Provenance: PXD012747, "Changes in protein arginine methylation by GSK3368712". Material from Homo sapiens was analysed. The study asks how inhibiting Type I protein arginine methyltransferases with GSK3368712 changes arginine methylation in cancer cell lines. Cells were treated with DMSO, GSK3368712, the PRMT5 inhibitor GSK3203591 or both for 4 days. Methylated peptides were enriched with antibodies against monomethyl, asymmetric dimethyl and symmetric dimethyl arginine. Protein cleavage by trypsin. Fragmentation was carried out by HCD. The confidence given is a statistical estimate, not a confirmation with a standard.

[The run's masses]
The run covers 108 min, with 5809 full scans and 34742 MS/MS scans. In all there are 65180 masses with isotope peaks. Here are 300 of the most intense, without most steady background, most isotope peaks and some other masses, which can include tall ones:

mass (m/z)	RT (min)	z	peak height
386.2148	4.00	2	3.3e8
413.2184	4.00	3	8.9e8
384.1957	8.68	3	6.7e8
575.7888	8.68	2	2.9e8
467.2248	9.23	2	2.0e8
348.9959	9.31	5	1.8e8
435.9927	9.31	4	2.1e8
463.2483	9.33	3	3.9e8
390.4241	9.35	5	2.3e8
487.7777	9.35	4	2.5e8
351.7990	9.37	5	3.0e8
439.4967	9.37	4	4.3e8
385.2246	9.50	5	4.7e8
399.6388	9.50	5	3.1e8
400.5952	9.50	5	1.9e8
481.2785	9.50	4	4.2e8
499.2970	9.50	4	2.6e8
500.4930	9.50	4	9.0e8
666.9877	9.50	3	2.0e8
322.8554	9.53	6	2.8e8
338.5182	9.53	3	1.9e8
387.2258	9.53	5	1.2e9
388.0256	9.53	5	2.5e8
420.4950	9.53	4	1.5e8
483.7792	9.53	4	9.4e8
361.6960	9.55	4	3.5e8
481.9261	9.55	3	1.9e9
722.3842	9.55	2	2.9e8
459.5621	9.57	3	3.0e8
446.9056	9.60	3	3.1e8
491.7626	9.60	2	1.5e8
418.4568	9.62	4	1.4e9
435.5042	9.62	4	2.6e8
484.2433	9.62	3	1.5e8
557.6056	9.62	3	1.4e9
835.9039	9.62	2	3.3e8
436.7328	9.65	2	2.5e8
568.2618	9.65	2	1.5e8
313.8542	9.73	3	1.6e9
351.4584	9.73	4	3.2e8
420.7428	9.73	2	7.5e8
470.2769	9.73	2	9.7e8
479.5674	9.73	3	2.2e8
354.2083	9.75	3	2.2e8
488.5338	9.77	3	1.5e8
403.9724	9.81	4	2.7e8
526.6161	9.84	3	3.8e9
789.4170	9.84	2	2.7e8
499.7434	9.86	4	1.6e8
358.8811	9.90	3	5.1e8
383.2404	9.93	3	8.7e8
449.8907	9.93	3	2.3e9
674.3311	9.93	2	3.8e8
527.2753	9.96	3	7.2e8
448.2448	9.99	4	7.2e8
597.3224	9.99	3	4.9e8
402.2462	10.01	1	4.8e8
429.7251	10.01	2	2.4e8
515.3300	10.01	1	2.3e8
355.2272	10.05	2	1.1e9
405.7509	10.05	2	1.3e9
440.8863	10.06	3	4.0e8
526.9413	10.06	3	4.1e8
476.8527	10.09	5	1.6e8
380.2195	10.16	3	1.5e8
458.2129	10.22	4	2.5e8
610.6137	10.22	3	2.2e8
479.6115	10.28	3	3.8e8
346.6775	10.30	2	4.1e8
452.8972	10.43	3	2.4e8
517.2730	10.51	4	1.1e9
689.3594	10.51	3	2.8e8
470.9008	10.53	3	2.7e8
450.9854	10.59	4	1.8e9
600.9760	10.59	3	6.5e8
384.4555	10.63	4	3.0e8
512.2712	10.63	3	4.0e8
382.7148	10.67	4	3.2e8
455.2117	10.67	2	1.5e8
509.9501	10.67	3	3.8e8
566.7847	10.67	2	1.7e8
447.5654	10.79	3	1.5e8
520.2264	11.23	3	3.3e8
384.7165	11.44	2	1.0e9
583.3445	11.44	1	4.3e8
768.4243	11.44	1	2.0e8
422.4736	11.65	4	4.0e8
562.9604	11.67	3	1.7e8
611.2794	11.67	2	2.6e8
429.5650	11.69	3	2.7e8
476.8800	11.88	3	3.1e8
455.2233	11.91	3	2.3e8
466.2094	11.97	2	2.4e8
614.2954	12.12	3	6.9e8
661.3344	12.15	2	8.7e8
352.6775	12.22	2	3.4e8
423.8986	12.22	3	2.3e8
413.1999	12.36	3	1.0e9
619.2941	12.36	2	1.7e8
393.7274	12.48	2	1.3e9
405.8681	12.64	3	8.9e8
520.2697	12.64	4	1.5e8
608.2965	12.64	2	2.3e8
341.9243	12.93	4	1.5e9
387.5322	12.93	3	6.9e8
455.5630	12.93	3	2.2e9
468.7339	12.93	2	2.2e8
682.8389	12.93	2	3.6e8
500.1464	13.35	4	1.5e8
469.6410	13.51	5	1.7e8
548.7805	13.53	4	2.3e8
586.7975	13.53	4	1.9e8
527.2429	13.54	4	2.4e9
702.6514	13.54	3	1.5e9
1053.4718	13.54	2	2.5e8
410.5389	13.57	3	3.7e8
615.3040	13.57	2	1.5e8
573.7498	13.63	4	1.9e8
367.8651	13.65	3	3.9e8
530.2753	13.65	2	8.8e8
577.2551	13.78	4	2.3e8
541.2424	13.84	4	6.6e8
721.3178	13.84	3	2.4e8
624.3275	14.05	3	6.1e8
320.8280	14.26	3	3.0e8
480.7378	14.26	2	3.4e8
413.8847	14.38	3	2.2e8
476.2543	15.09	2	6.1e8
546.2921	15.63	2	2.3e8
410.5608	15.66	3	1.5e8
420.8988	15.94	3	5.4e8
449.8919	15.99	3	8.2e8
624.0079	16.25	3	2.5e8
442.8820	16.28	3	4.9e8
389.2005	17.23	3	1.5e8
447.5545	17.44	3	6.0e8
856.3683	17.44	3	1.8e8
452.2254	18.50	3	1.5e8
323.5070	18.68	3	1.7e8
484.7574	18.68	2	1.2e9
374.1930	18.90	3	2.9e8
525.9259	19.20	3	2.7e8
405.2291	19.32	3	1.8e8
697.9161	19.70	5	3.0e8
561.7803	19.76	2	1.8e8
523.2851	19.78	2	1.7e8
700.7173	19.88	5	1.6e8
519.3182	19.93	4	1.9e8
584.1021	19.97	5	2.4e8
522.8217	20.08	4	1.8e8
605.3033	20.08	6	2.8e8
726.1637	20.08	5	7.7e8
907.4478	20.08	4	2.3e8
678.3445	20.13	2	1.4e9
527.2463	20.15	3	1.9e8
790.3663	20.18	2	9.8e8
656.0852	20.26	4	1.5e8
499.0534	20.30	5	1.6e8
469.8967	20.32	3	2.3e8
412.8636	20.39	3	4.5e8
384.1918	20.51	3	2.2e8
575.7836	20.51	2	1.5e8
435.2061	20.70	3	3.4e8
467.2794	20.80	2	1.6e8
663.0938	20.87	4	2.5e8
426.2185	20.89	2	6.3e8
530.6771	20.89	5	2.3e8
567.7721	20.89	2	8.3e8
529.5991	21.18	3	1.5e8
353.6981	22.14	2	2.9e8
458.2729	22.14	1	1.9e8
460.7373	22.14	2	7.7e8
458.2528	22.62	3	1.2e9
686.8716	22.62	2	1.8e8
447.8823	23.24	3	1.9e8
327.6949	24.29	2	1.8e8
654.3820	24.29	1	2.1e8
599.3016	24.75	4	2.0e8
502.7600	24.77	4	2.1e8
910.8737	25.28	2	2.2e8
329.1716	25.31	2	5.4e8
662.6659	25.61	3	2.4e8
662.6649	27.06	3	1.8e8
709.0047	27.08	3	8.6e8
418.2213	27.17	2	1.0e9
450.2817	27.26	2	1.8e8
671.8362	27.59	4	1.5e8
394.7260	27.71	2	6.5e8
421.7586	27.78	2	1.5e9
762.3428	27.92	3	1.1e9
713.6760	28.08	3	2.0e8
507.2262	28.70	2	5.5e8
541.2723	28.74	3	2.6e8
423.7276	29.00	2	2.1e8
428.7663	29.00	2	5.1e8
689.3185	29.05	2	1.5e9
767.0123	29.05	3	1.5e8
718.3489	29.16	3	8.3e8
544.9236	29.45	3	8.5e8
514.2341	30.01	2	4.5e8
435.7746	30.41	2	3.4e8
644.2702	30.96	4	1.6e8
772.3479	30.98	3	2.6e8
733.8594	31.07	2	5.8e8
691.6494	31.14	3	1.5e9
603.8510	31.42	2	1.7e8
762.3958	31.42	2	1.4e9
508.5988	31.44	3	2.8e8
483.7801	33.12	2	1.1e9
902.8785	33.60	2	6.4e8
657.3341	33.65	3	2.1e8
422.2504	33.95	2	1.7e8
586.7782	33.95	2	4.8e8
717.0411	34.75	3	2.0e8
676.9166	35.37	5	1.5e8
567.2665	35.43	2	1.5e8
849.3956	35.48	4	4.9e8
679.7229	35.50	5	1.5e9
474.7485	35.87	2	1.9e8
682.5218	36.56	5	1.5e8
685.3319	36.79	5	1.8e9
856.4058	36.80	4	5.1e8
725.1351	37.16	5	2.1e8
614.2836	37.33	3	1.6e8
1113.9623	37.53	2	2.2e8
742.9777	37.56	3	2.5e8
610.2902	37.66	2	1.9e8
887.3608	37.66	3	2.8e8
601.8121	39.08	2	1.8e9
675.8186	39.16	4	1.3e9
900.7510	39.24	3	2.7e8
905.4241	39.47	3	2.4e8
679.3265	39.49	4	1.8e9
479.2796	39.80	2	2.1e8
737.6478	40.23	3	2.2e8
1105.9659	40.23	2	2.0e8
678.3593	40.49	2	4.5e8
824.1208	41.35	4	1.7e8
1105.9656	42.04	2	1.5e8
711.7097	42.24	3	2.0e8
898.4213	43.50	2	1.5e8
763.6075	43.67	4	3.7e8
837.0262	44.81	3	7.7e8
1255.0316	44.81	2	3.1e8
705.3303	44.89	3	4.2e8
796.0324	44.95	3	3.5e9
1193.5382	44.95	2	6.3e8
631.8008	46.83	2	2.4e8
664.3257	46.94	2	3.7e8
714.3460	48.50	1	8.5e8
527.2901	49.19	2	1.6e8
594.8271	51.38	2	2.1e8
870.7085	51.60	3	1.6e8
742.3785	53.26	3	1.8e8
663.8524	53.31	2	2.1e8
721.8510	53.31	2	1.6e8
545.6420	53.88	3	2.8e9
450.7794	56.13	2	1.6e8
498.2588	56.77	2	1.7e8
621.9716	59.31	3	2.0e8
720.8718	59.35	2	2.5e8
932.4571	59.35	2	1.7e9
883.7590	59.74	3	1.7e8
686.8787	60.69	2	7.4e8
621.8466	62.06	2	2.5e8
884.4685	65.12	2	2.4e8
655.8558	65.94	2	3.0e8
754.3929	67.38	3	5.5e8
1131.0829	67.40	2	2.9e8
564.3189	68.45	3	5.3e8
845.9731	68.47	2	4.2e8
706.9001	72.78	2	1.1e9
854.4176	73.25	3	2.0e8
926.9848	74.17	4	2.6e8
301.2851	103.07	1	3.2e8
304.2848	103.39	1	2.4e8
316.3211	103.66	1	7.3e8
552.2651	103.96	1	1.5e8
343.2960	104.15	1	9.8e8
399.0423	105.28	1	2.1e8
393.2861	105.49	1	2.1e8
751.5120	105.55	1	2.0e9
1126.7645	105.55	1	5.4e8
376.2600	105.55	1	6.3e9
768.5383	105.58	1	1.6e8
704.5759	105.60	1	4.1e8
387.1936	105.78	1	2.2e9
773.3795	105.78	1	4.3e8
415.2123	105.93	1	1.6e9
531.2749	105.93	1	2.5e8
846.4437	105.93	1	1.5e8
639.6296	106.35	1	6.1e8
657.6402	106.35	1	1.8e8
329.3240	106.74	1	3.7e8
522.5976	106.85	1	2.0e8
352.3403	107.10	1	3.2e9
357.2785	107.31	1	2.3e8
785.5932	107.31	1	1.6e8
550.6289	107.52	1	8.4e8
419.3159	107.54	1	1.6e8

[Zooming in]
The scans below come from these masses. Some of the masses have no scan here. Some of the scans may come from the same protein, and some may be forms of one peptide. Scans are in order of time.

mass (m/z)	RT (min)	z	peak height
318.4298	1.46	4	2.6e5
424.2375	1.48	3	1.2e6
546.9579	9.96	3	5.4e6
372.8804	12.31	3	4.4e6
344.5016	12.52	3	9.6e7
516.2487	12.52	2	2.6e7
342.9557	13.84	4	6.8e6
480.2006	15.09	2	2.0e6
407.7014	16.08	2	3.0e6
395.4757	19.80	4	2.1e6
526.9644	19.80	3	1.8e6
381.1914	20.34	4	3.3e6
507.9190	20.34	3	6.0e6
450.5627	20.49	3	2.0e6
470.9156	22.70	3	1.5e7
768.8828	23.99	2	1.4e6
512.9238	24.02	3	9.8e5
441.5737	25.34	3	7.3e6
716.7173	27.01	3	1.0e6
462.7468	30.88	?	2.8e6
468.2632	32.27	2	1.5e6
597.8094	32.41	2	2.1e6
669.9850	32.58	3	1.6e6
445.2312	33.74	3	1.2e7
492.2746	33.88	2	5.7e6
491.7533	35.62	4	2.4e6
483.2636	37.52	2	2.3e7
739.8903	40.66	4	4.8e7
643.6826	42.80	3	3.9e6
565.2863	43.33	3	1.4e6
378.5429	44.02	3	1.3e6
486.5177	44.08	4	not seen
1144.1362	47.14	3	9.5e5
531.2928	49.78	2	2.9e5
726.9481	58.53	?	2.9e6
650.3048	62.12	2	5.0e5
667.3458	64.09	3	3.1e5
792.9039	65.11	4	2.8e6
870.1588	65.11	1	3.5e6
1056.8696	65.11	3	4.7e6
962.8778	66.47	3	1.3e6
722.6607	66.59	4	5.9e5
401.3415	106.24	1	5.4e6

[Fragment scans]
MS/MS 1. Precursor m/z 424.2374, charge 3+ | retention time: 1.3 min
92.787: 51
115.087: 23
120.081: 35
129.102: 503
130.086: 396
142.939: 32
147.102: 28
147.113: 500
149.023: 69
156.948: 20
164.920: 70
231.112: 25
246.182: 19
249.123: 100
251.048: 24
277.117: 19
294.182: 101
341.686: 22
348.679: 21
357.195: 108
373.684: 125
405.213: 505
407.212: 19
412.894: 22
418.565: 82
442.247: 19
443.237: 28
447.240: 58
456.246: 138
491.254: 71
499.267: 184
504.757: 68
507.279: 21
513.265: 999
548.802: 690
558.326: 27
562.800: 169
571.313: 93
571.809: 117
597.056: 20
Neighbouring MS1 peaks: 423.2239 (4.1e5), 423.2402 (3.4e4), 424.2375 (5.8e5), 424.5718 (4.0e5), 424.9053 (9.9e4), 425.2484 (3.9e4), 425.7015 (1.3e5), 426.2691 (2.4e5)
Fragment ions: y1 = 147.113, y2 = 246.182, y5 = 558.326, y9++ = 507.279, b4 = 443.237, b6++ = 357.195, b8++ = 456.246, b9++ = 513.265, b10++ = 562.800, y1-H2O = 129.102, y1-NH3 = 130.086, b6-NH3++ = 348.679, b8-H2O++ = 447.240, b9-NH3++ = 504.757, precursor-NH3+++ = 418.565
Proposed peptide: SR[Methyl]GQNRPTNVK
Posterior probability: 98%
Other contenders: none close
Source protein: Protein LSM14 homolog B (LSM14B, Q9BX40)

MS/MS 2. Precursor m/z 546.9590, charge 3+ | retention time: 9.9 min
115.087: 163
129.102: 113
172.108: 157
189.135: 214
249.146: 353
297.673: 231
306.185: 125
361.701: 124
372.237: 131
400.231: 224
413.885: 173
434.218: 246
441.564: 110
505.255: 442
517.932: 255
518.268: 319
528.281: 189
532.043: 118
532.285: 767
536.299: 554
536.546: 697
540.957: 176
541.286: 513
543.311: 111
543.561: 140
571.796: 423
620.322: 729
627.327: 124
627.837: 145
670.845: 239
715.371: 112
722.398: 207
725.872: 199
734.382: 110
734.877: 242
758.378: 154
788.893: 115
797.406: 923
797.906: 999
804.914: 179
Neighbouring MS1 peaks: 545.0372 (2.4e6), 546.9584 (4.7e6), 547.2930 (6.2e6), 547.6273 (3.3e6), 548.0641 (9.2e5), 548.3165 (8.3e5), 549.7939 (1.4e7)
Fragment ions: y11++ = 571.796, y12++ = 620.322, y13++ = 670.845, b4 = 400.231, b5++ = 249.146, b6++ = 297.673, b7 = 722.398, b7++ = 361.701, y7-NH3 = 715.371, a4 = 372.237, precursor-H2O+++ = 540.957, precursor-NH3+++ = 541.286
Proposed peptide: GGR[Dimethyl]TPPQQGGR[Dimethyl]AGMGR
Posterior probability: 35%
Other contenders: none close
Source protein: Coiled-coil domain-containing protein 9 (CCDC9, Q9Y3X0), if the peptide is right

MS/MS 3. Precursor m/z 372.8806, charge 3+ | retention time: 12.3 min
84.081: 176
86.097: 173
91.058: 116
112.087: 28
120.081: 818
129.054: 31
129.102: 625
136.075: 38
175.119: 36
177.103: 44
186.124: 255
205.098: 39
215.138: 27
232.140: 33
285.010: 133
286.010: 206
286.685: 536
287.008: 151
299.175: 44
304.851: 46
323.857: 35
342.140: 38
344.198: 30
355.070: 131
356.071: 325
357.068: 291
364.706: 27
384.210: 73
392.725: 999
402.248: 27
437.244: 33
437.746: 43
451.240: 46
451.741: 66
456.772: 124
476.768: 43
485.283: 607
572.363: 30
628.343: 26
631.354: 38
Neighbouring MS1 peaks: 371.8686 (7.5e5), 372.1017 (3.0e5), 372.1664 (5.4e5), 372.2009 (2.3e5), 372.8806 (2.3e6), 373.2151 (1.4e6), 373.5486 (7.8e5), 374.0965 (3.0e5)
Fragment ions: y1 = 175.119, y2 = 232.140, y5 = 572.363, y5++ = 286.685, y6++ = 344.198, y7++ = 392.725, y8++ = 456.772, y8+++ = 304.851, y9++ = 485.283, y9+++ = 323.857, b2 = 205.098, y7-NH3++ = 384.210, y9-NH3++ = 476.768, a2 = 177.103, int(GK) = 186.124, Imm-K-NH3 = 84.081, Imm-L/I = 86.097, Imm-R-NH3 = 112.087, Imm-F = 120.081
Proposed peptide: FGKPDGLR[Methyl]GR
Posterior probability: 99%
Other contenders: none close
Source protein: Palmitoyltransferase ZDHHC5 (ZDHHC5, Q9C0B5)

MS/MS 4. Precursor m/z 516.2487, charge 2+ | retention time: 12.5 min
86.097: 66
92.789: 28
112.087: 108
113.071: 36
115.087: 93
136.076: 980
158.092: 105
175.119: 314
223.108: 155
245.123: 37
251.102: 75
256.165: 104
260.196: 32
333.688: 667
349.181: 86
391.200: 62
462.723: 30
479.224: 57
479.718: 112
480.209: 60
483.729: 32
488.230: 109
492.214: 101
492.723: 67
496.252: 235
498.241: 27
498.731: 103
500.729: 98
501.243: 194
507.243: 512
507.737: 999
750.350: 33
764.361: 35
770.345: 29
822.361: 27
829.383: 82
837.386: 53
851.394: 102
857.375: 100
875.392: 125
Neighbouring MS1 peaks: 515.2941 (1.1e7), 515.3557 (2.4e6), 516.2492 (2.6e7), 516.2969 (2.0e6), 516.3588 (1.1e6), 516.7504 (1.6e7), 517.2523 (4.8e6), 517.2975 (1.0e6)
Fragment ions: y1 = 175.119, y3 = 349.181, y4 = 496.252, y5++ = 333.688, y6++ = 391.200, b2 = 251.102, b6 = 770.345, b7 = 857.375, y1-NH3 = 158.092, y2-NH3 = 245.123, y4-NH3 = 479.224, y6-NH3 = 764.361, y7-NH3 = 851.394, a2 = 223.108, a7 = 829.383, precursor-H2O++ = 507.243, precursor-NH3++ = 507.737, Imm-R-NH3 = 112.087, Imm-Y = 136.076
Proposed peptide: YSDR[Methyl]FSSR
Posterior probability: 99%
Other contenders: none close
Source protein: Serine/arginine-rich splicing factor 5 (SRSF5, Q13243)

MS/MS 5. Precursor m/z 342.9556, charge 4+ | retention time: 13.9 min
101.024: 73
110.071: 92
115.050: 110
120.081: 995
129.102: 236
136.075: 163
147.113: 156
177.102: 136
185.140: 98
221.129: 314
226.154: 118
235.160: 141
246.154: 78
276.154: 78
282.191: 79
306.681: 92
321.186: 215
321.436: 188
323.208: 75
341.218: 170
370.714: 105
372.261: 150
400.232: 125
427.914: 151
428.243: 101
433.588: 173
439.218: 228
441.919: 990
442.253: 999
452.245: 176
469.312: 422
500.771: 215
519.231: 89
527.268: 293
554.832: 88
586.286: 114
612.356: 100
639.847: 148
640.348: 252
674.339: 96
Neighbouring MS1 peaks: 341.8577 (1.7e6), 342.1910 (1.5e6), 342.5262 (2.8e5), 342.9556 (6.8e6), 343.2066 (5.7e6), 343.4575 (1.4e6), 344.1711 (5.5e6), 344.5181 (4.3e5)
Fragment ions: no ion series assigned
Proposed peptide: unassigned

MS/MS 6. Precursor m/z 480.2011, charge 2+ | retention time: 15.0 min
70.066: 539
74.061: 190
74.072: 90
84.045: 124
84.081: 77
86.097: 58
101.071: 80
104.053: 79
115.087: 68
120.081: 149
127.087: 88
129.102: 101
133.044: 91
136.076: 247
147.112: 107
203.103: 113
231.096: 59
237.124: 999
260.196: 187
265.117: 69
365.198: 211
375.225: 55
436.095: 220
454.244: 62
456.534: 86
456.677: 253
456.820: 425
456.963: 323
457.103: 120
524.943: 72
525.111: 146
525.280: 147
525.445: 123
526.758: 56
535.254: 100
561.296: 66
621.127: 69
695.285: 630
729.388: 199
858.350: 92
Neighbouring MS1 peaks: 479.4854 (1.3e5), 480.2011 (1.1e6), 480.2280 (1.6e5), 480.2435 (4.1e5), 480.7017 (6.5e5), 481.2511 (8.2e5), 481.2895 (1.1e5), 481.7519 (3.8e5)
Fragment ions: y1 = 147.112, y2 = 260.196, y3 = 375.225, y4 = 535.254, y5 = 695.285, y6 = 858.350, b2 = 265.117, y1-H2O = 129.102, a1 = 74.061, a2 = 237.124, int(C[Carbamidomethyl]C[Carbamidomethyl]D) = 436.095, Imm-K-NH3 = 84.081, Imm-L/I = 86.097, Imm-C(cam) = 133.044, Imm-Y = 136.076
Proposed peptide: TYC[Carbamidomethyl]C[Carbamidomethyl]DLK
Posterior probability: 99%
Other contenders: none close
Source protein: Mitochondrial carrier homolog 2 (MTCH2, Q9Y6C9)

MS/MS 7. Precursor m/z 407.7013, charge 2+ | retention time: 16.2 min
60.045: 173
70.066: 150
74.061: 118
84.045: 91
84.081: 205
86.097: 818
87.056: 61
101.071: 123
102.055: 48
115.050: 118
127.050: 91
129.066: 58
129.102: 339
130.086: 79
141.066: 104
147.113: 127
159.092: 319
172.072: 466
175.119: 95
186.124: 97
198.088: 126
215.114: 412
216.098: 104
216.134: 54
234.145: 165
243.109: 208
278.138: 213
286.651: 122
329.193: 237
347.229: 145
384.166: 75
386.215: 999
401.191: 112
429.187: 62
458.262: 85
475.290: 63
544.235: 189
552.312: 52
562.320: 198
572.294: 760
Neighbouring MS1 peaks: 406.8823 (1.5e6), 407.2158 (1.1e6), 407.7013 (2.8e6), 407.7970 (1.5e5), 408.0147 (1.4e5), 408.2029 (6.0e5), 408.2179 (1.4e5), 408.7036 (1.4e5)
Fragment ions: y1 = 175.119, y3 = 329.193, y4 = 386.215, y5 = 572.294, y5++ = 286.651, b2 = 115.050, b3 = 172.072, b4 = 243.109, b5 = 429.187, y2-NH3 = 215.114, y5-NH3++ = 278.138, a2 = 87.056, a5 = 401.191, int(GA-CO) = 101.071, int(GA) = 129.066, Imm-P = 70.066, Imm-W = 159.092
Proposed peptide: GGGAWGPGR
Posterior probability: 99%
Other contenders: none close
Source protein: Protein FAM117A (FAM117A, Q9C073)
Further peaks fit a co-eluting peptide: GKGEGDLSQLSK, charge 3, m/z 406.88; its peaks: y1 = 147.113, b2 = 186.124, y2 = 234.145, y3 = 347.229, y4 = 475.290, b6 = 544.235, y5 = 562.320

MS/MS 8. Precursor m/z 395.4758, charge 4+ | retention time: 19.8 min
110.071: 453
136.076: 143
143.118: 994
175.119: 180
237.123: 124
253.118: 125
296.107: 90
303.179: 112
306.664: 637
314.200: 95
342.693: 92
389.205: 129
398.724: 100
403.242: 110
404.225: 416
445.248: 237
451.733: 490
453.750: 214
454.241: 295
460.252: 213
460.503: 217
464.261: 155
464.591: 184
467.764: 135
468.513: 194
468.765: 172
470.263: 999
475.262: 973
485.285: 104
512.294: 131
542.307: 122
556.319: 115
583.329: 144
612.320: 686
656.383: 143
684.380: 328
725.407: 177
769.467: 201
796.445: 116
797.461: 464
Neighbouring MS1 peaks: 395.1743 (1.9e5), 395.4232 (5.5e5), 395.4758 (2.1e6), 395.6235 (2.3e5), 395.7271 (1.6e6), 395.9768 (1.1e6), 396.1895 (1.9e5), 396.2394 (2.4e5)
Fragment ions: y1 = 175.119, y3 = 303.179, y4 = 404.225, y5 = 475.262, y6 = 612.320, y6++ = 306.664, y7 = 725.407, y8 = 796.445, y8++ = 398.724, y10++ = 512.294, y14+++ = 470.263, b6 = 556.319, b14+++ = 445.248, y9-H2O++ = 453.750, y9-NH3++ = 454.241, a2 = 143.118, Imm-H = 110.071
Proposed peptide: GIGR[Methyl]GTVQALHATGAR
Posterior probability: 95%
Other contenders: none close
Source protein: L-xylulose reductase (DCXR, Q7Z4W1)

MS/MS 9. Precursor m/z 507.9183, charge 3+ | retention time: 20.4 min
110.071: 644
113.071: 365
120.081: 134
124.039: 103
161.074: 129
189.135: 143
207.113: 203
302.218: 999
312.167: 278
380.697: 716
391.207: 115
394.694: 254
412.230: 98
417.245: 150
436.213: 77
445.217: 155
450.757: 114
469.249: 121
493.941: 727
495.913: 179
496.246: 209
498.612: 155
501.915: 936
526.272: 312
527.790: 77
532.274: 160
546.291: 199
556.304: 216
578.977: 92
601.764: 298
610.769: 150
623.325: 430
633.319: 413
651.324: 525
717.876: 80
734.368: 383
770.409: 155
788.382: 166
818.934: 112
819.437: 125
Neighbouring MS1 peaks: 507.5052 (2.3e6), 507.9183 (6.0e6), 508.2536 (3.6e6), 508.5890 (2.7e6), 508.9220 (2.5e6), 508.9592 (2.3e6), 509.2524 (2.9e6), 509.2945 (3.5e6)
Fragment ions: y1 = 189.135, y2 = 302.218, y3 = 417.245, y4 = 532.274, y5 = 633.319, y6 = 734.368, y7++ = 436.213, b3 = 391.207, b5 = 651.324, b6 = 788.382, b6++ = 394.694, b7++ = 445.217, b10++ = 610.769, b10-H2O++ = 601.764, a2 = 207.113, a5 = 623.325, precursor-H2O+++ = 501.915, Imm-H = 110.071, Imm-F = 120.081
Proposed peptide: SFRPYHTTDDLR[Methyl]
Posterior probability: 99%
Other contenders: none close
Source protein: Genetic suppressor element 1 (GSE1, Q14687)

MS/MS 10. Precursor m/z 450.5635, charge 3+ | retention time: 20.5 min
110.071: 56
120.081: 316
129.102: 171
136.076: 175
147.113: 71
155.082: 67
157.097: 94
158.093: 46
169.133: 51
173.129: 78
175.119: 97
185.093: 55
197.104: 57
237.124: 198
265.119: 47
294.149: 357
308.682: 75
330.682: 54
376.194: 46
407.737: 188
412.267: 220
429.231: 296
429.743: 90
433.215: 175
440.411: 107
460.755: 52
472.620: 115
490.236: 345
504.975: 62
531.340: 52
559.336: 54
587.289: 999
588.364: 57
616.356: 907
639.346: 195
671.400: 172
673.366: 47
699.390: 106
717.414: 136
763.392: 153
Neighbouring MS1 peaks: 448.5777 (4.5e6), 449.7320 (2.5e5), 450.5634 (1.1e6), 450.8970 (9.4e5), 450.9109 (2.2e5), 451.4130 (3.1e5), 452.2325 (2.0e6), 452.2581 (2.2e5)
Fragment ions: y1 = 175.119, y4 = 376.194, y5 = 433.215, y6 = 490.236, y7 = 587.289, y7++ = 294.149, b4 = 412.267, b5 = 559.336, b6 = 616.356, b6++ = 308.682, b7 = 763.392, y1-NH3 = 158.093, b7-CH4SO = 699.390, a5 = 531.340, a6 = 588.364, precursor-CH4SO+++ = 429.231, int(PG) = 155.082, Imm-F = 120.081
Proposed peptide: R[Methyl]GALFGM[Oxidation]PGGSGGR
Posterior probability: 99%
Other contenders: none close
Source protein: Ubiquitin carboxyl-terminal hydrolase 13 (USP13, Q92995)

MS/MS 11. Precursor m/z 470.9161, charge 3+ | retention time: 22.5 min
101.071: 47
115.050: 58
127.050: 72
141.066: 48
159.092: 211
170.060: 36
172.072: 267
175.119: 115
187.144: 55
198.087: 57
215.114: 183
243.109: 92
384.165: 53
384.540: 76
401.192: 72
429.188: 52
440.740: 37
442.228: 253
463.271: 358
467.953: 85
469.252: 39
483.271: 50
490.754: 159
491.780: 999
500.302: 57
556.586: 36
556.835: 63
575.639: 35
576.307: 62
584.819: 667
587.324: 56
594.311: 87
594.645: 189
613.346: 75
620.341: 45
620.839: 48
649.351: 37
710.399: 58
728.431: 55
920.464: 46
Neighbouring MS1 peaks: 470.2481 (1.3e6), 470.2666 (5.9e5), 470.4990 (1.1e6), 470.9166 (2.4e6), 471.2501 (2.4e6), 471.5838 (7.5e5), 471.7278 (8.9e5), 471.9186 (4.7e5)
Fragment ions: y1 = 175.119, y7 = 587.324, y10++ = 463.271, y11++ = 491.780, y12++ = 584.819, y13++ = 620.341, b2 = 115.050, b3 = 172.072, b4 = 243.109, b5 = 429.188, y11-NH3++ = 483.271, y12-NH3++ = 576.307, a4 = 215.114, a5 = 401.192, Imm-W = 159.092, y13++ isotope = 620.839
Proposed peptide: GGGAWGPGR[Dimethyl]GGAGGLR
Posterior probability: 40%
Other contenders: none close
Source protein: Protein FAM117A (FAM117A, Q9C073), if the peptide is right

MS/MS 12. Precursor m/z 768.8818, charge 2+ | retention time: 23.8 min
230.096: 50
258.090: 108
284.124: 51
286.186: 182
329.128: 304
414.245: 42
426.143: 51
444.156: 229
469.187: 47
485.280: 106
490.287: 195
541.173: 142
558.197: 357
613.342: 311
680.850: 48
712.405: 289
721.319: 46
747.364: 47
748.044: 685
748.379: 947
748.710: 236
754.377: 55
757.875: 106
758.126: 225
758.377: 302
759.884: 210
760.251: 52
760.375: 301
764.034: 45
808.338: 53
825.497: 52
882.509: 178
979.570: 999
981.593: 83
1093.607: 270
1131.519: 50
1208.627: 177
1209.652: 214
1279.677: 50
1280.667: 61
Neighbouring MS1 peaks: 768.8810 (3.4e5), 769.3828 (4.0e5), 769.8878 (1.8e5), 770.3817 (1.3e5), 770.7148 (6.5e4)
Fragment ions: y2 = 286.186, y3 = 414.245, y4 = 485.280, y5 = 613.342, y6 = 712.405, y7 = 825.497, y8 = 882.509, y9 = 979.570, y9++ = 490.287, y10 = 1093.607, y11 = 1208.627, y12 = 1279.677, b2 = 258.090, b3 = 329.128, b4 = 444.156, b5 = 558.197, b4-H2O = 426.143, b5-NH3 = 541.173, b8-NH3 = 808.338, a2 = 230.096, precursor-H2O++ = 759.884, precursor-NH3++ = 760.375, int(PAD) = 284.124
Proposed peptide: C[Carbamidomethyl]PADNPGLVQAQPR[Methyl]
Posterior probability: 99%
Other contenders: none close
Source protein: Tensin-3 (TNS3, Q68CZ2)

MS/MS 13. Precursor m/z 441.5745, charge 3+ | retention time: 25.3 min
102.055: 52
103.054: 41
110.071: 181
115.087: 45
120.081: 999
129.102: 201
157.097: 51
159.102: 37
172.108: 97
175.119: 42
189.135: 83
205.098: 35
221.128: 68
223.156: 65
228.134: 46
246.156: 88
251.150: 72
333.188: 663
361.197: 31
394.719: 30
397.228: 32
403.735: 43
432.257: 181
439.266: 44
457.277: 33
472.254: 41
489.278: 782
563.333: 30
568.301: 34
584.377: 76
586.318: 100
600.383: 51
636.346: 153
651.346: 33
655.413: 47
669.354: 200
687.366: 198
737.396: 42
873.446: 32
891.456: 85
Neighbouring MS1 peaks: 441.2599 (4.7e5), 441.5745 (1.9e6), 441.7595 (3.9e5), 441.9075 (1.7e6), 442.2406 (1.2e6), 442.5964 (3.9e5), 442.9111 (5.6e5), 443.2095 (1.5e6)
Fragment ions: y1 = 189.135, y2 = 246.156, y3 = 333.188, y4 = 432.257, y5 = 489.278, y6 = 636.346, y7 = 737.396, b4 = 457.277, b5 = 586.318, b6 = 687.366, b8 = 891.456, y1-NH3 = 172.108, y5-NH3 = 472.254, b4-H2O = 439.266, b6-H2O = 669.354, b8-H2O = 873.446, int(GV-CO) = 129.102, int(GV) = 157.097, int(FG) = 205.098, int(LN) = 228.134, Imm-E = 102.055, Imm-F = 120.081
Proposed peptide: KLNTETFGVSGR[Methyl]
Posterior probability: 99%
Other contenders: none close
Source protein: Protein LSM14 homolog B (LSM14B, Q9BX40)

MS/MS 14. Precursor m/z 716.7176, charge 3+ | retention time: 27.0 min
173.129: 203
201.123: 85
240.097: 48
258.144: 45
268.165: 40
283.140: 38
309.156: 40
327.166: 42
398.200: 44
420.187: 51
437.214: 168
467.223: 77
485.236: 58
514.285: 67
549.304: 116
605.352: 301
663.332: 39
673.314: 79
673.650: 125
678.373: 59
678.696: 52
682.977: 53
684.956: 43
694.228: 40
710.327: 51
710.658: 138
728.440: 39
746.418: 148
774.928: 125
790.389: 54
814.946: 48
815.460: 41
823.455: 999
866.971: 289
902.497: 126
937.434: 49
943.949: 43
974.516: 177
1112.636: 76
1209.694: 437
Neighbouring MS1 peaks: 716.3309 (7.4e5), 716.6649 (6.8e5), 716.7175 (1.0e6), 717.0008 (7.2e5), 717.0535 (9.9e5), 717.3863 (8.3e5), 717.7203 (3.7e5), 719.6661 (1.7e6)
Fragment ions: y7 = 728.440, y9 = 902.497, y11 = 1112.636, y12 = 1209.694, y12++ = 605.352, y15++ = 746.418, y16++ = 774.928, y17++ = 823.455, y18++ = 866.971, y21++ = 974.516, b2 = 201.123, b3 = 258.144, y17-NH3++ = 814.946, b4-H2O = 327.166, b5-H2O = 398.200, b6-H2O = 485.236, a2 = 173.129, int(PGQ) = 283.140, int(PGPG) = 309.156, int(PGPGQ) = 437.214
Proposed peptide: SLGSASPGPGQPPLSSPTR[Methyl]GGVK
Posterior probability: 98%
Other contenders: none close
Source protein: Palmitoyltransferase ZDHHC5 (ZDHHC5, Q9C0B5)

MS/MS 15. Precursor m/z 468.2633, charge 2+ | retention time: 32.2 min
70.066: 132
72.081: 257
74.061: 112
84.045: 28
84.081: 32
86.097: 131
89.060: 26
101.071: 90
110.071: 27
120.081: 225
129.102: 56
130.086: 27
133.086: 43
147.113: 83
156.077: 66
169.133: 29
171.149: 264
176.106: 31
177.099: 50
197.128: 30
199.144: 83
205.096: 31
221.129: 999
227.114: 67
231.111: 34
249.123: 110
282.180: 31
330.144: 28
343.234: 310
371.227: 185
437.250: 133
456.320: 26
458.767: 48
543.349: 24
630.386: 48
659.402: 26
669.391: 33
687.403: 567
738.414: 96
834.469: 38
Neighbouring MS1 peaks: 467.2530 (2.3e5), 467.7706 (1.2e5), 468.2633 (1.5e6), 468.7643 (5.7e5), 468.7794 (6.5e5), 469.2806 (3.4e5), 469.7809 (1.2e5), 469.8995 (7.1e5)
Fragment ions: y1 = 147.113, y3 = 343.234, y4 = 456.320, y5 = 543.349, y6 = 630.386, y7 = 687.403, y8 = 834.469, b2 = 249.123, y1-H2O = 129.102, y1-NH3 = 130.086, y7-H2O = 669.391, b2-H2O = 231.111, a1 = 74.061, a2 = 221.129, int(PV-CO) = 169.133, int(PV) = 197.128, int(FG) = 205.096, Imm-P = 70.066, Imm-V = 72.081, Imm-K-NH3 = 84.081, Imm-L/I = 86.097, Imm-F = 120.081
Proposed peptide: TFGSSLPVK
Posterior probability: 99%
Other contenders: none close
Source protein: Nuclear pore complex protein Nup133 (NUP133, Q8WUM0)

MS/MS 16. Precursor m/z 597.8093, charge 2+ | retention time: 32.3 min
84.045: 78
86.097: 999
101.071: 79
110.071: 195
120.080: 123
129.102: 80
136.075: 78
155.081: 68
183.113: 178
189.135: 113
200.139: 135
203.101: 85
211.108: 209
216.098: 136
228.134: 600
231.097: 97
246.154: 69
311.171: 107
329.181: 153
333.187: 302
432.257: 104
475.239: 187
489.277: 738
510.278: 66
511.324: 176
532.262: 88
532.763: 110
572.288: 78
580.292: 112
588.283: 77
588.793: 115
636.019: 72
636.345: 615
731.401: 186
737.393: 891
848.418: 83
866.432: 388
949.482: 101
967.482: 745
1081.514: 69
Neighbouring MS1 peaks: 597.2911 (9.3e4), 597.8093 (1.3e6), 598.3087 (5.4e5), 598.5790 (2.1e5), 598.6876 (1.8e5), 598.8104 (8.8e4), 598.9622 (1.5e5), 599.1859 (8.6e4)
Compared with scan 13, the neutral mass is about 128.10 Da lighter. Recurring here: scan 13's y1, y2, y3, y4, y5, y6 and y7. Moved by the same mass: that scan's b4 to 329.181 (b3 here).
Fragment ions: y1 = 189.135, y2 = 246.154, y3 = 333.187, y4 = 432.257, y5 = 489.277, y6 = 636.345, y7 = 737.393, y8 = 866.432, y9 = 967.482, b2 = 228.134, b3 = 329.181, y8-H2O = 848.418, y9-H2O++ = 475.239, y10-H2O++ = 532.262, b2-NH3 = 211.108, b3-H2O = 311.171, a2 = 200.139, int(TE-CO) = 203.101, int(NT) = 216.098, int(TE) = 231.097, Imm-E-H2O = 84.045, Imm-L/I = 86.097, Imm-F = 120.080, y10-H2O++ isotope = 532.763
Proposed peptide: LNTETFGVSGR[Methyl]
Posterior probability: 99%
Other contenders: none close
Source protein: Protein LSM14 homolog B (LSM14B, Q9BX40)

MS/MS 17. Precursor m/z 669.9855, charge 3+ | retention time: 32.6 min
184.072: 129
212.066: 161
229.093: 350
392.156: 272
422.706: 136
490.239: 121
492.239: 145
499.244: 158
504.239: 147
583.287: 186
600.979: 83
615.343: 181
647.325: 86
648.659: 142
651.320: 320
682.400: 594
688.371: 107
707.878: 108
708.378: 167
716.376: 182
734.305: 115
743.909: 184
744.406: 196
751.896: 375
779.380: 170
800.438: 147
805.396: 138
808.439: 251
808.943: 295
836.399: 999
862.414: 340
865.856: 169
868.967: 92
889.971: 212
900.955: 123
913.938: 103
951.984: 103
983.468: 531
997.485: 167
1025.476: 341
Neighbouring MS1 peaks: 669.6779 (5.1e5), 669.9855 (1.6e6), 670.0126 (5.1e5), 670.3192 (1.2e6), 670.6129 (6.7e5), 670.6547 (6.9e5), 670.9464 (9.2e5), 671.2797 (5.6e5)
Fragment ions: y7 = 651.320, y8 = 779.380, y9 = 836.399, y10 = 983.468, y10++ = 492.239, b7 = 647.325, b9 = 805.396, b10 = 862.414, b11 = 1025.476, b20++ = 913.938, b10-H2O++ = 422.706, b11-H2O++ = 504.239, a11 = 997.485, int(GGGG) = 229.093
Proposed peptide: GGGR[Dimethyl]GAYGTGYFGQGR[Dimethyl]GGGGY
Posterior probability: 35%
Other contenders: none close
Source protein: ATP-dependent RNA helicase A (DHX9, Q08211), if the peptide is right

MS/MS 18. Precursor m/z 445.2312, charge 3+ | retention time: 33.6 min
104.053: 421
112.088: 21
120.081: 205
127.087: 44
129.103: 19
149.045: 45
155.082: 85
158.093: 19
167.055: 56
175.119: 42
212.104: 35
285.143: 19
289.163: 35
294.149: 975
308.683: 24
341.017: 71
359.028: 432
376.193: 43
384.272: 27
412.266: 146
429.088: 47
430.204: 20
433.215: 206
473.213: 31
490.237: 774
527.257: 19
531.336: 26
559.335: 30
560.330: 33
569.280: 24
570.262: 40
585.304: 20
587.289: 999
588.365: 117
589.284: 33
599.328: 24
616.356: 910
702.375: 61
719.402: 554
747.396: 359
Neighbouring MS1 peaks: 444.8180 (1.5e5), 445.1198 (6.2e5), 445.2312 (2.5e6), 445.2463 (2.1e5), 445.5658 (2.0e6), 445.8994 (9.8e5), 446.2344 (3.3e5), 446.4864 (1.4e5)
Relative to scan 10, the neutral mass is about 16.00 Da lighter. Shared peaks include scan 10's b6, b6++, y1, y4, y5, y6, y7 and y7++. Moved by the same mass: that scan's b7 to 747.396.
Fragment ions: y1 = 175.119, y3 = 289.163, y4 = 376.193, y5 = 433.215, y6 = 490.237, y7 = 587.289, y7++ = 294.149, b4 = 412.266, b5 = 559.335, b6 = 616.356, b6++ = 308.683, b7 = 747.396, y1-NH3 = 158.093, y6-NH3 = 473.213, y7-H2O = 569.280, y7-NH3 = 570.262, y7-H2O++ = 285.143, b6-NH3 = 599.328, a4 = 384.272, a5 = 531.336, a6 = 588.365, a7 = 719.402, int(PG-CO) = 127.087, int(PG) = 155.082, int(PGG) = 212.104, Imm-M = 104.053, Imm-R-NH3 = 112.088, Imm-F = 120.081
Proposed peptide: R[Methyl]GALFGMPGGSGGR
Posterior probability: 99%
Other contenders: none close
Source protein: Ubiquitin carboxyl-terminal hydrolase 13 (USP13, Q92995)

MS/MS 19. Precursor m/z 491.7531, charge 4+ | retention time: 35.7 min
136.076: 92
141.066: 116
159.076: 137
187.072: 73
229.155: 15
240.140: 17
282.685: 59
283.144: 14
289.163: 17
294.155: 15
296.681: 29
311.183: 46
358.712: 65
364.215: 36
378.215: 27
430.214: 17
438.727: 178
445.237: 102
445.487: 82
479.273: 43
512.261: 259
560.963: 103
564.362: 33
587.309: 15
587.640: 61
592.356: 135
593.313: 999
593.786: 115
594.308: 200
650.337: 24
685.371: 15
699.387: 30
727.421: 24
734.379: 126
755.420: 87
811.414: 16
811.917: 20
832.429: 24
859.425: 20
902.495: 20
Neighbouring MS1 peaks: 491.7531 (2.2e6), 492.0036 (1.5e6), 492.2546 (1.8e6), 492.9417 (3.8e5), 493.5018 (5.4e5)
Fragment ions: y3 = 289.163, y7++ = 358.712, y8++ = 438.727, y9++ = 512.261, y10++ = 593.786, y11++ = 650.337, y13++ = 734.379, y15+++ = 560.963, y16+++ = 593.313, y16++++ = 445.237, b2 = 187.072, y7-NH3 = 699.387, y8-NH3 = 859.425, y8-NH3++ = 430.214, y15-NH3++ = 832.429, a2 = 159.076, int(PGR) = 311.183, int(PGRPA) = 479.273, int(PGRPAL) = 592.356, Imm-Y = 136.076, y16++++ isotope = 445.487
Proposed peptide: GEPGRPALYFC[Carbamidomethyl]GSIR[Methyl]GGR
Posterior probability: 98%
Other contenders: none close
Source protein: 5-hydroxymethyl-dUMP N-hydrolase (DNPH1, O43598)

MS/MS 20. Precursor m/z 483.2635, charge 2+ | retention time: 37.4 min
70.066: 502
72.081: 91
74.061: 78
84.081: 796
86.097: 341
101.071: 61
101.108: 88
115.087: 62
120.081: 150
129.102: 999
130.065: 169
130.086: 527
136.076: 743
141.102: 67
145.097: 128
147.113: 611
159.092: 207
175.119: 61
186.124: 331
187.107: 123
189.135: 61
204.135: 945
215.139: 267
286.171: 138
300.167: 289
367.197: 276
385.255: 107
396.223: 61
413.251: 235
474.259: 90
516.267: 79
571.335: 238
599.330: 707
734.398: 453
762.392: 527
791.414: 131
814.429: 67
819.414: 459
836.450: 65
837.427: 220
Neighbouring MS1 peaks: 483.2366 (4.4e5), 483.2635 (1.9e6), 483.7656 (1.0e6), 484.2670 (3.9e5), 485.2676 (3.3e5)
Fragment ions: y1 = 147.113, y2 = 204.135, y3 = 367.197, b2 = 300.167, b3 = 413.251, b4 = 599.330, b5 = 762.392, b6 = 819.414, y1-H2O = 129.102, y1-NH3 = 130.086, y2-H2O = 186.124, y2-NH3 = 187.107, b3-NH3 = 396.223, a3 = 385.255, a4 = 571.335, a5 = 734.398, a6 = 791.414, precursor-H2O++ = 474.259, Imm-K-NH3 = 84.081, Imm-L/I = 86.097, Imm-K = 101.108, Imm-Y = 136.076, Imm-W = 159.092
Proposed peptide: [Acetyl]-SR[Methyl]LWYGK
Posterior probability: 99%
Other contenders: none close
Source protein: Isoform 4 of Oxidation resistance protein 1 (OXR1, Q8N573-4) (or a close relative)

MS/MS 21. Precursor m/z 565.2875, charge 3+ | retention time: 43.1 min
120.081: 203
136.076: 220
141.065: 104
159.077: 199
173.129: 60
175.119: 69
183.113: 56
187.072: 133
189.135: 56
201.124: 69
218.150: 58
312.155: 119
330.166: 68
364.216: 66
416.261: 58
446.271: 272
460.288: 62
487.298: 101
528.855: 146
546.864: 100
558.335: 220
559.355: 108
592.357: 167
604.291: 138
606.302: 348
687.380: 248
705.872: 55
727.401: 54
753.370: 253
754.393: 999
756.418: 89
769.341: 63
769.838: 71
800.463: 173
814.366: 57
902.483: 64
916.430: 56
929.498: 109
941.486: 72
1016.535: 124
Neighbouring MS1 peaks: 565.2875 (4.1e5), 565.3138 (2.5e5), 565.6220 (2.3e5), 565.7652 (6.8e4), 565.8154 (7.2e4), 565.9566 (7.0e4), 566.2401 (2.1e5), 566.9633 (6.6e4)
Fragment ions: y1 = 189.135, y4 = 446.271, y5 = 606.302, y6 = 753.370, y7 = 916.430, y12++ = 705.872, y13++ = 754.393, b2 = 187.072, b9 = 941.486, a2 = 159.077, int(PGRPAL) = 592.357, Imm-F = 120.081, Imm-Y = 136.076
Proposed peptide: GEPGRPALYFC[Carbamidomethyl]GSIR[Methyl]
Posterior probability: 99%
Other contenders: none close
Source protein: 5-hydroxymethyl-dUMP N-hydrolase (DNPH1, O43598)
Further peaks fit a co-eluting peptide: LSELEAALQR, charge 2, m/z 565.31; its peaks: y1 = 175.119, b2 = 201.124, b3 = 330.166, y3 = 416.261, y4 = 487.298, y5 = 558.335, y6 = 687.380, y7 = 800.463, y8 = 929.498, y9 = 1016.535

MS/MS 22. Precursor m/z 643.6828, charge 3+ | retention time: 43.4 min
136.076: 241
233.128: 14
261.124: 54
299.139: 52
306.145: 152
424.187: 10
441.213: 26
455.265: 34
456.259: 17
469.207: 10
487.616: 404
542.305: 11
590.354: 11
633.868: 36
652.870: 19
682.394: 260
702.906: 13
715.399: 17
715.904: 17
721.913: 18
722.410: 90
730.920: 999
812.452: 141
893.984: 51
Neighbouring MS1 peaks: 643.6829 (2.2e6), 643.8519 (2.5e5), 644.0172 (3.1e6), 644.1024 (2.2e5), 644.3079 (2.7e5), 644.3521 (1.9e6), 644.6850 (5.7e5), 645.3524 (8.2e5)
Fragment ions: y4 = 456.259, y10++ = 590.354, y11++ = 633.868, y12++ = 682.394, y13++ = 730.920, y14++ = 812.452, y15++ = 893.984, b3 = 306.145, b4 = 469.207, y13-H2O++ = 721.913, y13-NH3++ = 722.410, a4 = 441.213, int(YP-CO) = 233.128, int(YP) = 261.124, int(YYP) = 424.187, Imm-Y = 136.076
Proposed peptide: AAYYPPSQIAQLR[Methyl]PSPR
Posterior probability: 90%
Other contenders: none close
Source protein: Polyadenylate-binding protein 1 (PABPC1, P11940)

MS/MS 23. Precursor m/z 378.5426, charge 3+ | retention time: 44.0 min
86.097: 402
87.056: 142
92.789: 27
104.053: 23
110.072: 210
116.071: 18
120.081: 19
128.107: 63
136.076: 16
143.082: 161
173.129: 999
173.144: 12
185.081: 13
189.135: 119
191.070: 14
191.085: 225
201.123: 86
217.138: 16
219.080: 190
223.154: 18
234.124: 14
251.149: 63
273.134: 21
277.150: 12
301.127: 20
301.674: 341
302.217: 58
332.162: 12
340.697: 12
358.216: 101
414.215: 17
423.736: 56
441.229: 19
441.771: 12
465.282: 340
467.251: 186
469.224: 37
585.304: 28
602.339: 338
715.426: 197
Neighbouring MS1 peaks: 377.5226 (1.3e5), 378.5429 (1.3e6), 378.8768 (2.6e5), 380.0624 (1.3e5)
Fragment ions: y1 = 189.135, y2 = 302.217, y3 = 465.282, y4 = 602.339, y4++ = 301.674, y5 = 715.426, y5++ = 358.216, y6++ = 423.736, y7++ = 467.251, b2 = 201.123, a2 = 173.129, int(SM-CO) = 191.085, int(SM) = 219.080, int(LH-CO) = 223.154, int(LH) = 251.149, int(HY-CO) = 273.134, int(HY) = 301.127, int(LSM) = 332.162, int(LHY) = 414.215, int(SMLH) = 469.224, Imm-L/I = 86.097, Imm-M = 104.053, Imm-H = 110.072, Imm-Y = 136.076
Proposed peptide: SLSMLHYIR[Methyl]
Posterior probability: 99%
Other contenders: none close
Source protein: Genetic suppressor element 1 (GSE1, Q14687)

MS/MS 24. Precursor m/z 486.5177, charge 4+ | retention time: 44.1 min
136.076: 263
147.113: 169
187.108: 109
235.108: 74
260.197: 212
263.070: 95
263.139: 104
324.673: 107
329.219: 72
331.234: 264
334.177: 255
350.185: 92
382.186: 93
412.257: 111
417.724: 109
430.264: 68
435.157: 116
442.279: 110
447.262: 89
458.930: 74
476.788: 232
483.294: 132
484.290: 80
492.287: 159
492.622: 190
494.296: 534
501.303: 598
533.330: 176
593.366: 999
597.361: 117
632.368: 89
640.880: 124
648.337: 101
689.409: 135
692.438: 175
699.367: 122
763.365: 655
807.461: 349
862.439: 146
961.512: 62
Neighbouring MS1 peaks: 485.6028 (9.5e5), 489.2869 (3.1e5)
Fragment ions: y4 = 484.290, y8++ = 476.788, y9++ = 533.330, y10++ = 597.361, y11++ = 640.880, y12++ = 689.409, y13+++ = 492.287, y11-NH3++ = 632.368, b16-NH3++ = 862.439, Imm-Y = 136.076, y13+++ isotope = 492.622
Proposed peptide: AAYYPPSQIAQLRPSPR[Dimethyl]
Posterior probability: 25%
Other contenders: AAYYPPSQIAQLR[Dimethyl]PSPR, 10%
Source protein: Polyadenylate-binding protein 1 (PABPC1, P11940), if the peptide is right

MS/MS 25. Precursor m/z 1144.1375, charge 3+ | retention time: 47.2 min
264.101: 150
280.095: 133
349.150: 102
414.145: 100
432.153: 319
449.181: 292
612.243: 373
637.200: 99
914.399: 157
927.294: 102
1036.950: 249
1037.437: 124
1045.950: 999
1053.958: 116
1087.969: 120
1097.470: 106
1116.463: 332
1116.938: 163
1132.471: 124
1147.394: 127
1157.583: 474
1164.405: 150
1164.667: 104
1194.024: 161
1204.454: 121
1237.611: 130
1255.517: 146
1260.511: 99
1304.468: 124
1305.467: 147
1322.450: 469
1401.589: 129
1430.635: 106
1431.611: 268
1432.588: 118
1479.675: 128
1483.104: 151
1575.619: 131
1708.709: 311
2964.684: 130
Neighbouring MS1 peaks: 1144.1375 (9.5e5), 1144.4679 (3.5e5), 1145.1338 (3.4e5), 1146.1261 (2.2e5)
Fragment ions: no ion series assigned
Proposed peptide: unidentified

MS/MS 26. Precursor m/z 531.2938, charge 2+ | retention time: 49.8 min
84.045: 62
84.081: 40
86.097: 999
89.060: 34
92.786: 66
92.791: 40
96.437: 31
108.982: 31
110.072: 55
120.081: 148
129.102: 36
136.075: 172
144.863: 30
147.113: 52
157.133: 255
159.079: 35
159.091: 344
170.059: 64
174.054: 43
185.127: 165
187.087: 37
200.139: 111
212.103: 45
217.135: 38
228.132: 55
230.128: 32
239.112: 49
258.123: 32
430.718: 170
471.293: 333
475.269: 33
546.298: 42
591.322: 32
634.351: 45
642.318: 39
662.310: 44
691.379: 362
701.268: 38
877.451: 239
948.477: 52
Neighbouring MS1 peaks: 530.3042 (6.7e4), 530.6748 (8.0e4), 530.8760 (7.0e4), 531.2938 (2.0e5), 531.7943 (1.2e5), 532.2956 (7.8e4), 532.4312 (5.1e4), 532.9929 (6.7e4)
Fragment ions: no ion series assigned
Proposed peptide: no peptide assigned

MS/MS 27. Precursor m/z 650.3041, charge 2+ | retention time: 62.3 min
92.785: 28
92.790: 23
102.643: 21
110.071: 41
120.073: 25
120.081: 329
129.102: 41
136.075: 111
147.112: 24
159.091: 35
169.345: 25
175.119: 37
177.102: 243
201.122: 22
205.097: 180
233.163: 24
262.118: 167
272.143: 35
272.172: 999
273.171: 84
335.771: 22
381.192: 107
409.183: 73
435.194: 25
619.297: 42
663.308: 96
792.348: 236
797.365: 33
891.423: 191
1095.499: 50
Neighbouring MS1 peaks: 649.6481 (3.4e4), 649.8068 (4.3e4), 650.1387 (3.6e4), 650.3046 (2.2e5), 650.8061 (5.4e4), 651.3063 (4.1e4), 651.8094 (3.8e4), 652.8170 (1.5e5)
Fragment ions: y1 = 175.119, y2 = 272.172, y5 = 663.308, y6 = 792.348, y7 = 891.423, y9 = 1095.499, b2 = 205.097, b3 = 262.118, b4 = 409.183, b6-H2O = 619.297, a2 = 177.102, a4 = 381.192, Imm-F = 120.081
Proposed peptide: GFGFVEFEDPR
Posterior probability: 99%
Other contenders: none close
Source protein: Serine/arginine-rich splicing factor 5 (SRSF5, Q13243)

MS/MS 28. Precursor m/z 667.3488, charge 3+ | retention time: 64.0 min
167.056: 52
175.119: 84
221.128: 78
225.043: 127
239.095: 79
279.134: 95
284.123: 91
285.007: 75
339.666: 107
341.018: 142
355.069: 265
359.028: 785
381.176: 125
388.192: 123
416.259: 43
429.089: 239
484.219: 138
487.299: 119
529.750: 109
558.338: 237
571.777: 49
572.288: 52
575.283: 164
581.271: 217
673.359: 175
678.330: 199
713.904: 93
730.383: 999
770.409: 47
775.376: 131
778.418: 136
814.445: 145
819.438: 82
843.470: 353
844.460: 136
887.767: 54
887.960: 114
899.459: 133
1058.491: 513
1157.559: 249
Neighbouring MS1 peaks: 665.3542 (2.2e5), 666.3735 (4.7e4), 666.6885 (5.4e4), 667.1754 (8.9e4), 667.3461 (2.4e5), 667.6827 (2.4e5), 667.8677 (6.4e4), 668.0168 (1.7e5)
Fragment ions: y1 = 175.119, y3 = 416.259, y4 = 487.299, y5 = 558.338, y6 = 673.359, y7 = 730.383, y8 = 843.470, b4 = 484.219, b5 = 581.271, b6 = 678.330, b7 = 775.376, b10 = 1058.491, b11 = 1157.559, int(PAD) = 284.123, int(PPAD) = 381.176, int(PPPPAD) = 575.283
Proposed peptide: WPEAPPPPADVLGDAALQR
Posterior probability: 75%
Other contenders: PWEAPPPPADVLGDAALQR, 25%
Source protein: Programmed cell death protein 7 (PDCD7, Q8N8D1), if the peptide is right

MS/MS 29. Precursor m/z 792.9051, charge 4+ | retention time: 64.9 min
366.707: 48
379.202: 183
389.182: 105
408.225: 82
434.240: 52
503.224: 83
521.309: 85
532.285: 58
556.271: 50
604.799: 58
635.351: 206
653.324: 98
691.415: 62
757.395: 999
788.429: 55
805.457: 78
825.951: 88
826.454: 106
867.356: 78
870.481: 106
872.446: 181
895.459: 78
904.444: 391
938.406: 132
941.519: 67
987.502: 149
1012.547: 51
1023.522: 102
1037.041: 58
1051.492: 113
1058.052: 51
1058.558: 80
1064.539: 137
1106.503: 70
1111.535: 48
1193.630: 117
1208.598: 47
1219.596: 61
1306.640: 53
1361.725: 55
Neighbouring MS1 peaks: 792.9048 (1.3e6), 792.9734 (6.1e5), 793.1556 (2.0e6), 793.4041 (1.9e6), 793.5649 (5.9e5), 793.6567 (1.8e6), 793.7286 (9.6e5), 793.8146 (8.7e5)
Fragment ions: y4 = 532.285, y6 = 757.395, y6++ = 379.202, y7 = 870.481, y8 = 941.519, y9 = 1012.547, y16++ = 904.444, b7 = 691.415, b8 = 805.457, b11 = 1193.630, b13 = 1361.725, y16-CH4SO++ = 872.446, b8-NH3 = 788.429, int(PYQ) = 389.182, int(VPNP) = 408.225, int(NPYQ) = 503.224, int(PNPVI) = 521.309, int(PNPVIN) = 635.351
Proposed peptide: AVPNPVINPYQPAPPSGYFM[Oxidation]AAIPQTQNR[Methyl]
Posterior probability: 90%
Other contenders: none close
Source protein: Polyadenylate-binding protein 1 (PABPC1, P11940)

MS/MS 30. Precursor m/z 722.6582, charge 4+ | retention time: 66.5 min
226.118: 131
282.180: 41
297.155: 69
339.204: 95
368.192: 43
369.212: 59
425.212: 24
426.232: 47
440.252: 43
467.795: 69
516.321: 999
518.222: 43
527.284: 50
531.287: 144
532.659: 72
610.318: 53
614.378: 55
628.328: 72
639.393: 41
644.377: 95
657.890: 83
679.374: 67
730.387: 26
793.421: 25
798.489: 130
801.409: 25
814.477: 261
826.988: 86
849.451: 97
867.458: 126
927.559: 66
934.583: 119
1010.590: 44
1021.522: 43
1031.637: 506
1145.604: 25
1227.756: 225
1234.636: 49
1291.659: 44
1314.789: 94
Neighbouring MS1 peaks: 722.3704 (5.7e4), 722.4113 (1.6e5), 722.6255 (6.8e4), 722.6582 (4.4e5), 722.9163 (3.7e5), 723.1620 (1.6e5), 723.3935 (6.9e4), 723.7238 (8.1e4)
Fragment ions: y5 = 639.393, y8 = 934.583, y8++ = 467.795, y9 = 1031.637, y9++ = 516.321, y11 = 1227.756, y11++ = 614.378, y12 = 1314.789, y12++ = 657.890, y15++ = 798.489, y15+++ = 532.659, y16++ = 826.988, y21++ = 1010.590, b5 = 527.284, b6 = 628.328, b9 = 867.458, b11 = 1021.522, b14 = 1234.636, b15 = 1291.659, b6-H2O = 610.318, b9-H2O = 849.451, b13-H2O = 1145.604, int(APG) = 226.118, int(PAL) = 282.180, int(AAPG) = 297.155, int(PLQ) = 339.204, int(PGAAA) = 368.192, int(PALS) = 369.212, int(PGAAAG) = 425.212, int(SPLQ) = 426.232, int(PLQT) = 440.252
Proposed peptide: TSPLQTPAAPGAAAGPALSPVPPVVHLTLR as its M+1 isotope
Posterior probability: 90%
Other contenders: none close
Source protein: Apoptosis regulator Bcl-2 (BCL2, P10415)

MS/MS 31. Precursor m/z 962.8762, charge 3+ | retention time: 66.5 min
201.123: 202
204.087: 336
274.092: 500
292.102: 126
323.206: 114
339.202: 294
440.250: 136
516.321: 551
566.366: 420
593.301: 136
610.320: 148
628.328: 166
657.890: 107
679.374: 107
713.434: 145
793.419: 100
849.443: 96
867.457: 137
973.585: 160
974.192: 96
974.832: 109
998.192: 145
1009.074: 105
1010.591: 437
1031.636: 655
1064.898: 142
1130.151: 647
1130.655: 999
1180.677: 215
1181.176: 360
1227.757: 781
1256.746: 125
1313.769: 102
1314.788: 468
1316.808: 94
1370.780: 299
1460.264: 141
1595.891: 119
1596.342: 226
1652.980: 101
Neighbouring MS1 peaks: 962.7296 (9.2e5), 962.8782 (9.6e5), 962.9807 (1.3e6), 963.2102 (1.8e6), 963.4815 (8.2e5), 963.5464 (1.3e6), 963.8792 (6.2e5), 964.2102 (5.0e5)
Fragment ions: y9 = 1031.636, y9++ = 516.321, y11 = 1227.757, y12 = 1314.788, y16 = 1652.980, y21++ = 1010.591, y24++ = 1130.151, y25++ = 1180.677, b6 = 628.328, b9 = 867.457, b6-H2O = 610.320, b9-H2O = 849.443, int(LS) = 201.123, int(PLQ) = 339.202, int(PLQT) = 440.250, y24++ isotope = 1130.655, y25++ isotope = 1181.176
Proposed peptide: TSPLQTPAAPGAAAGPALSPVPPVVHLTLR
Posterior probability: 60%
Other contenders: none close
Source protein: Apoptosis regulator Bcl-2 (BCL2, P10415), if the peptide is right

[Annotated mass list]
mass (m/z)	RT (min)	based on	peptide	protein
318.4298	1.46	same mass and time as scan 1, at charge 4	SR[Methyl]GQNRPTNVK	LSM14B
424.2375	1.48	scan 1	SR[Methyl]GQNRPTNVK	LSM14B
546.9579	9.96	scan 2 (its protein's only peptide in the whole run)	GGR[Dimethyl]TPPQQGGR[Dimethyl]AGMGR (only a guess)	CCDC9, if the peptide is right (rests on one peptide)
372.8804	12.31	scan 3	FGKPDGLR[Methyl]GR	ZDHHC5
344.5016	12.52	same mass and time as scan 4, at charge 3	YSDR[Methyl]FSSR	SRSF5
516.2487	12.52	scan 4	YSDR[Methyl]FSSR	SRSF5
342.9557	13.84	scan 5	unknown	-
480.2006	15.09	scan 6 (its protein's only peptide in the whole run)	TYC[Carbamidomethyl]C[Carbamidomethyl]DLK	MTCH2 (rests on one peptide)
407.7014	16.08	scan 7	GGGAWGPGR	FAM117A
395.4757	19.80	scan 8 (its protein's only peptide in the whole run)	GIGR[Methyl]GTVQALHATGAR	DCXR (rests on one peptide)
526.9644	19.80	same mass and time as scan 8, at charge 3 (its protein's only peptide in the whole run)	GIGR[Methyl]GTVQALHATGAR	DCXR (rests on one peptide)
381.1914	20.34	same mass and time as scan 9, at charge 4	SFRPYHTTDDLR[Methyl]	GSE1
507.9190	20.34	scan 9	SFRPYHTTDDLR[Methyl]	GSE1
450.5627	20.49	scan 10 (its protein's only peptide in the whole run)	R[Methyl]GALFGM[Oxidation]PGGSGGR	USP13 (rests on one peptide)
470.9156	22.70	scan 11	GGGAWGPGR[Dimethyl]GGAGGLR (only a guess)	FAM117A, if the peptide is right
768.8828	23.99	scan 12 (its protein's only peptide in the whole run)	C[Carbamidomethyl]PADNPGLVQAQPR[Methyl]	TNS3 (rests on one peptide)
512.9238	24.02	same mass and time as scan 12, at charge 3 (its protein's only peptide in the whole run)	C[Carbamidomethyl]PADNPGLVQAQPR[Methyl]	TNS3 (rests on one peptide)
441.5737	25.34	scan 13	KLNTETFGVSGR[Methyl]	LSM14B
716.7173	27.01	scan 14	SLGSASPGPGQPPLSSPTR[Methyl]GGVK	ZDHHC5
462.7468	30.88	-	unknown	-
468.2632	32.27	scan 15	TFGSSLPVK	NUP133
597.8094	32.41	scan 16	LNTETFGVSGR[Methyl]	LSM14B
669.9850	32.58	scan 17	GGGR[Dimethyl]GAYGTGYFGQGR[Dimethyl]GGGGY (only a guess)	DHX9, if the peptide is right
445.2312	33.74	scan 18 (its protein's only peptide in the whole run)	R[Methyl]GALFGMPGGSGGR	USP13 (rests on one peptide)
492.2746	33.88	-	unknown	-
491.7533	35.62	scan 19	GEPGRPALYFC[Carbamidomethyl]GSIR[Methyl]GGR	DNPH1
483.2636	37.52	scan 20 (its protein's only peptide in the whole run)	[Acetyl]-SR[Methyl]LWYGK	OXR1 (or a close relative) (rests on one peptide)
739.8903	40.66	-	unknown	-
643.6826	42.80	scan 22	AAYYPPSQIAQLR[Methyl]PSPR	PABPC1
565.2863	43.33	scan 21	GEPGRPALYFC[Carbamidomethyl]GSIR[Methyl]	DNPH1
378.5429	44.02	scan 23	SLSMLHYIR[Methyl]	GSE1
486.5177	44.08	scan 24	AAYYPPSQIAQLRPSPR[Dimethyl] (only a guess)	PABPC1, if the peptide is right
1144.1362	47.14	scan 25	unknown	-
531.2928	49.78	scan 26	unknown	-
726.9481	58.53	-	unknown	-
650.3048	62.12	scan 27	GFGFVEFEDPR	SRSF5
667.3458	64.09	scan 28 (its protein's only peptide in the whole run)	WPEAPPPPADVLGDAALQR (uncertain)	PDCD7, if the peptide is right (rests on one peptide)
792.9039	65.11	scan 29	AVPNPVINPYQPAPPSGYFM[Oxidation]AAIPQTQNR[Methyl]	PABPC1
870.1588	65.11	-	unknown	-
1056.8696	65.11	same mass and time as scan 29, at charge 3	AVPNPVINPYQPAPPSGYFM[Oxidation]AAIPQTQNR[Methyl]	PABPC1
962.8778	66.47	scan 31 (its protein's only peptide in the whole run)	TSPLQTPAAPGAAAGPALSPVPPVVHLTLR (uncertain)	BCL2, if the peptide is right (rests on one peptide)
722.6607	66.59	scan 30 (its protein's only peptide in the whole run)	TSPLQTPAAPGAAAGPALSPVPPVVHLTLR as its M+1 isotope	BCL2 (rests on one peptide)
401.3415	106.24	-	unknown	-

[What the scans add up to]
- Scans 1, 13 and 16: 3 peptides of Protein LSM14 homolog B (LSM14B, Q9BX40). These scans cover residues 233-243 and 340-351 of its 385 residues.
- Scans 3 and 14: 2 peptides of Palmitoyltransferase ZDHHC5 (ZDHHC5, Q9C0B5). These scans cover residues 608-617 and 679-701 of its 715 residues.
- Scans 4 and 27: 2 peptides of Serine/arginine-rich splicing factor 5 (SRSF5, Q13243). These scans cover residues 38-48 and 85-92 of its 272 residues.
- Scans 9 and 23: 2 peptides of Genetic suppressor element 1 (GSE1, Q14687). These scans cover residues 221-232 and 985-993 of its 1217 residues.
- Scans 19 and 21: 2 peptides of 5-hydroxymethyl-dUMP N-hydrolase (DNPH1, O43598). These scans cover residues 16-33 of its 174 residues.
- Scans 22 and 29: 2 peptides of Polyadenylate-binding protein 1 (PABPC1, P11940). These scans cover residues 391-436 of its 636 residues. Scan 24 may belong here too.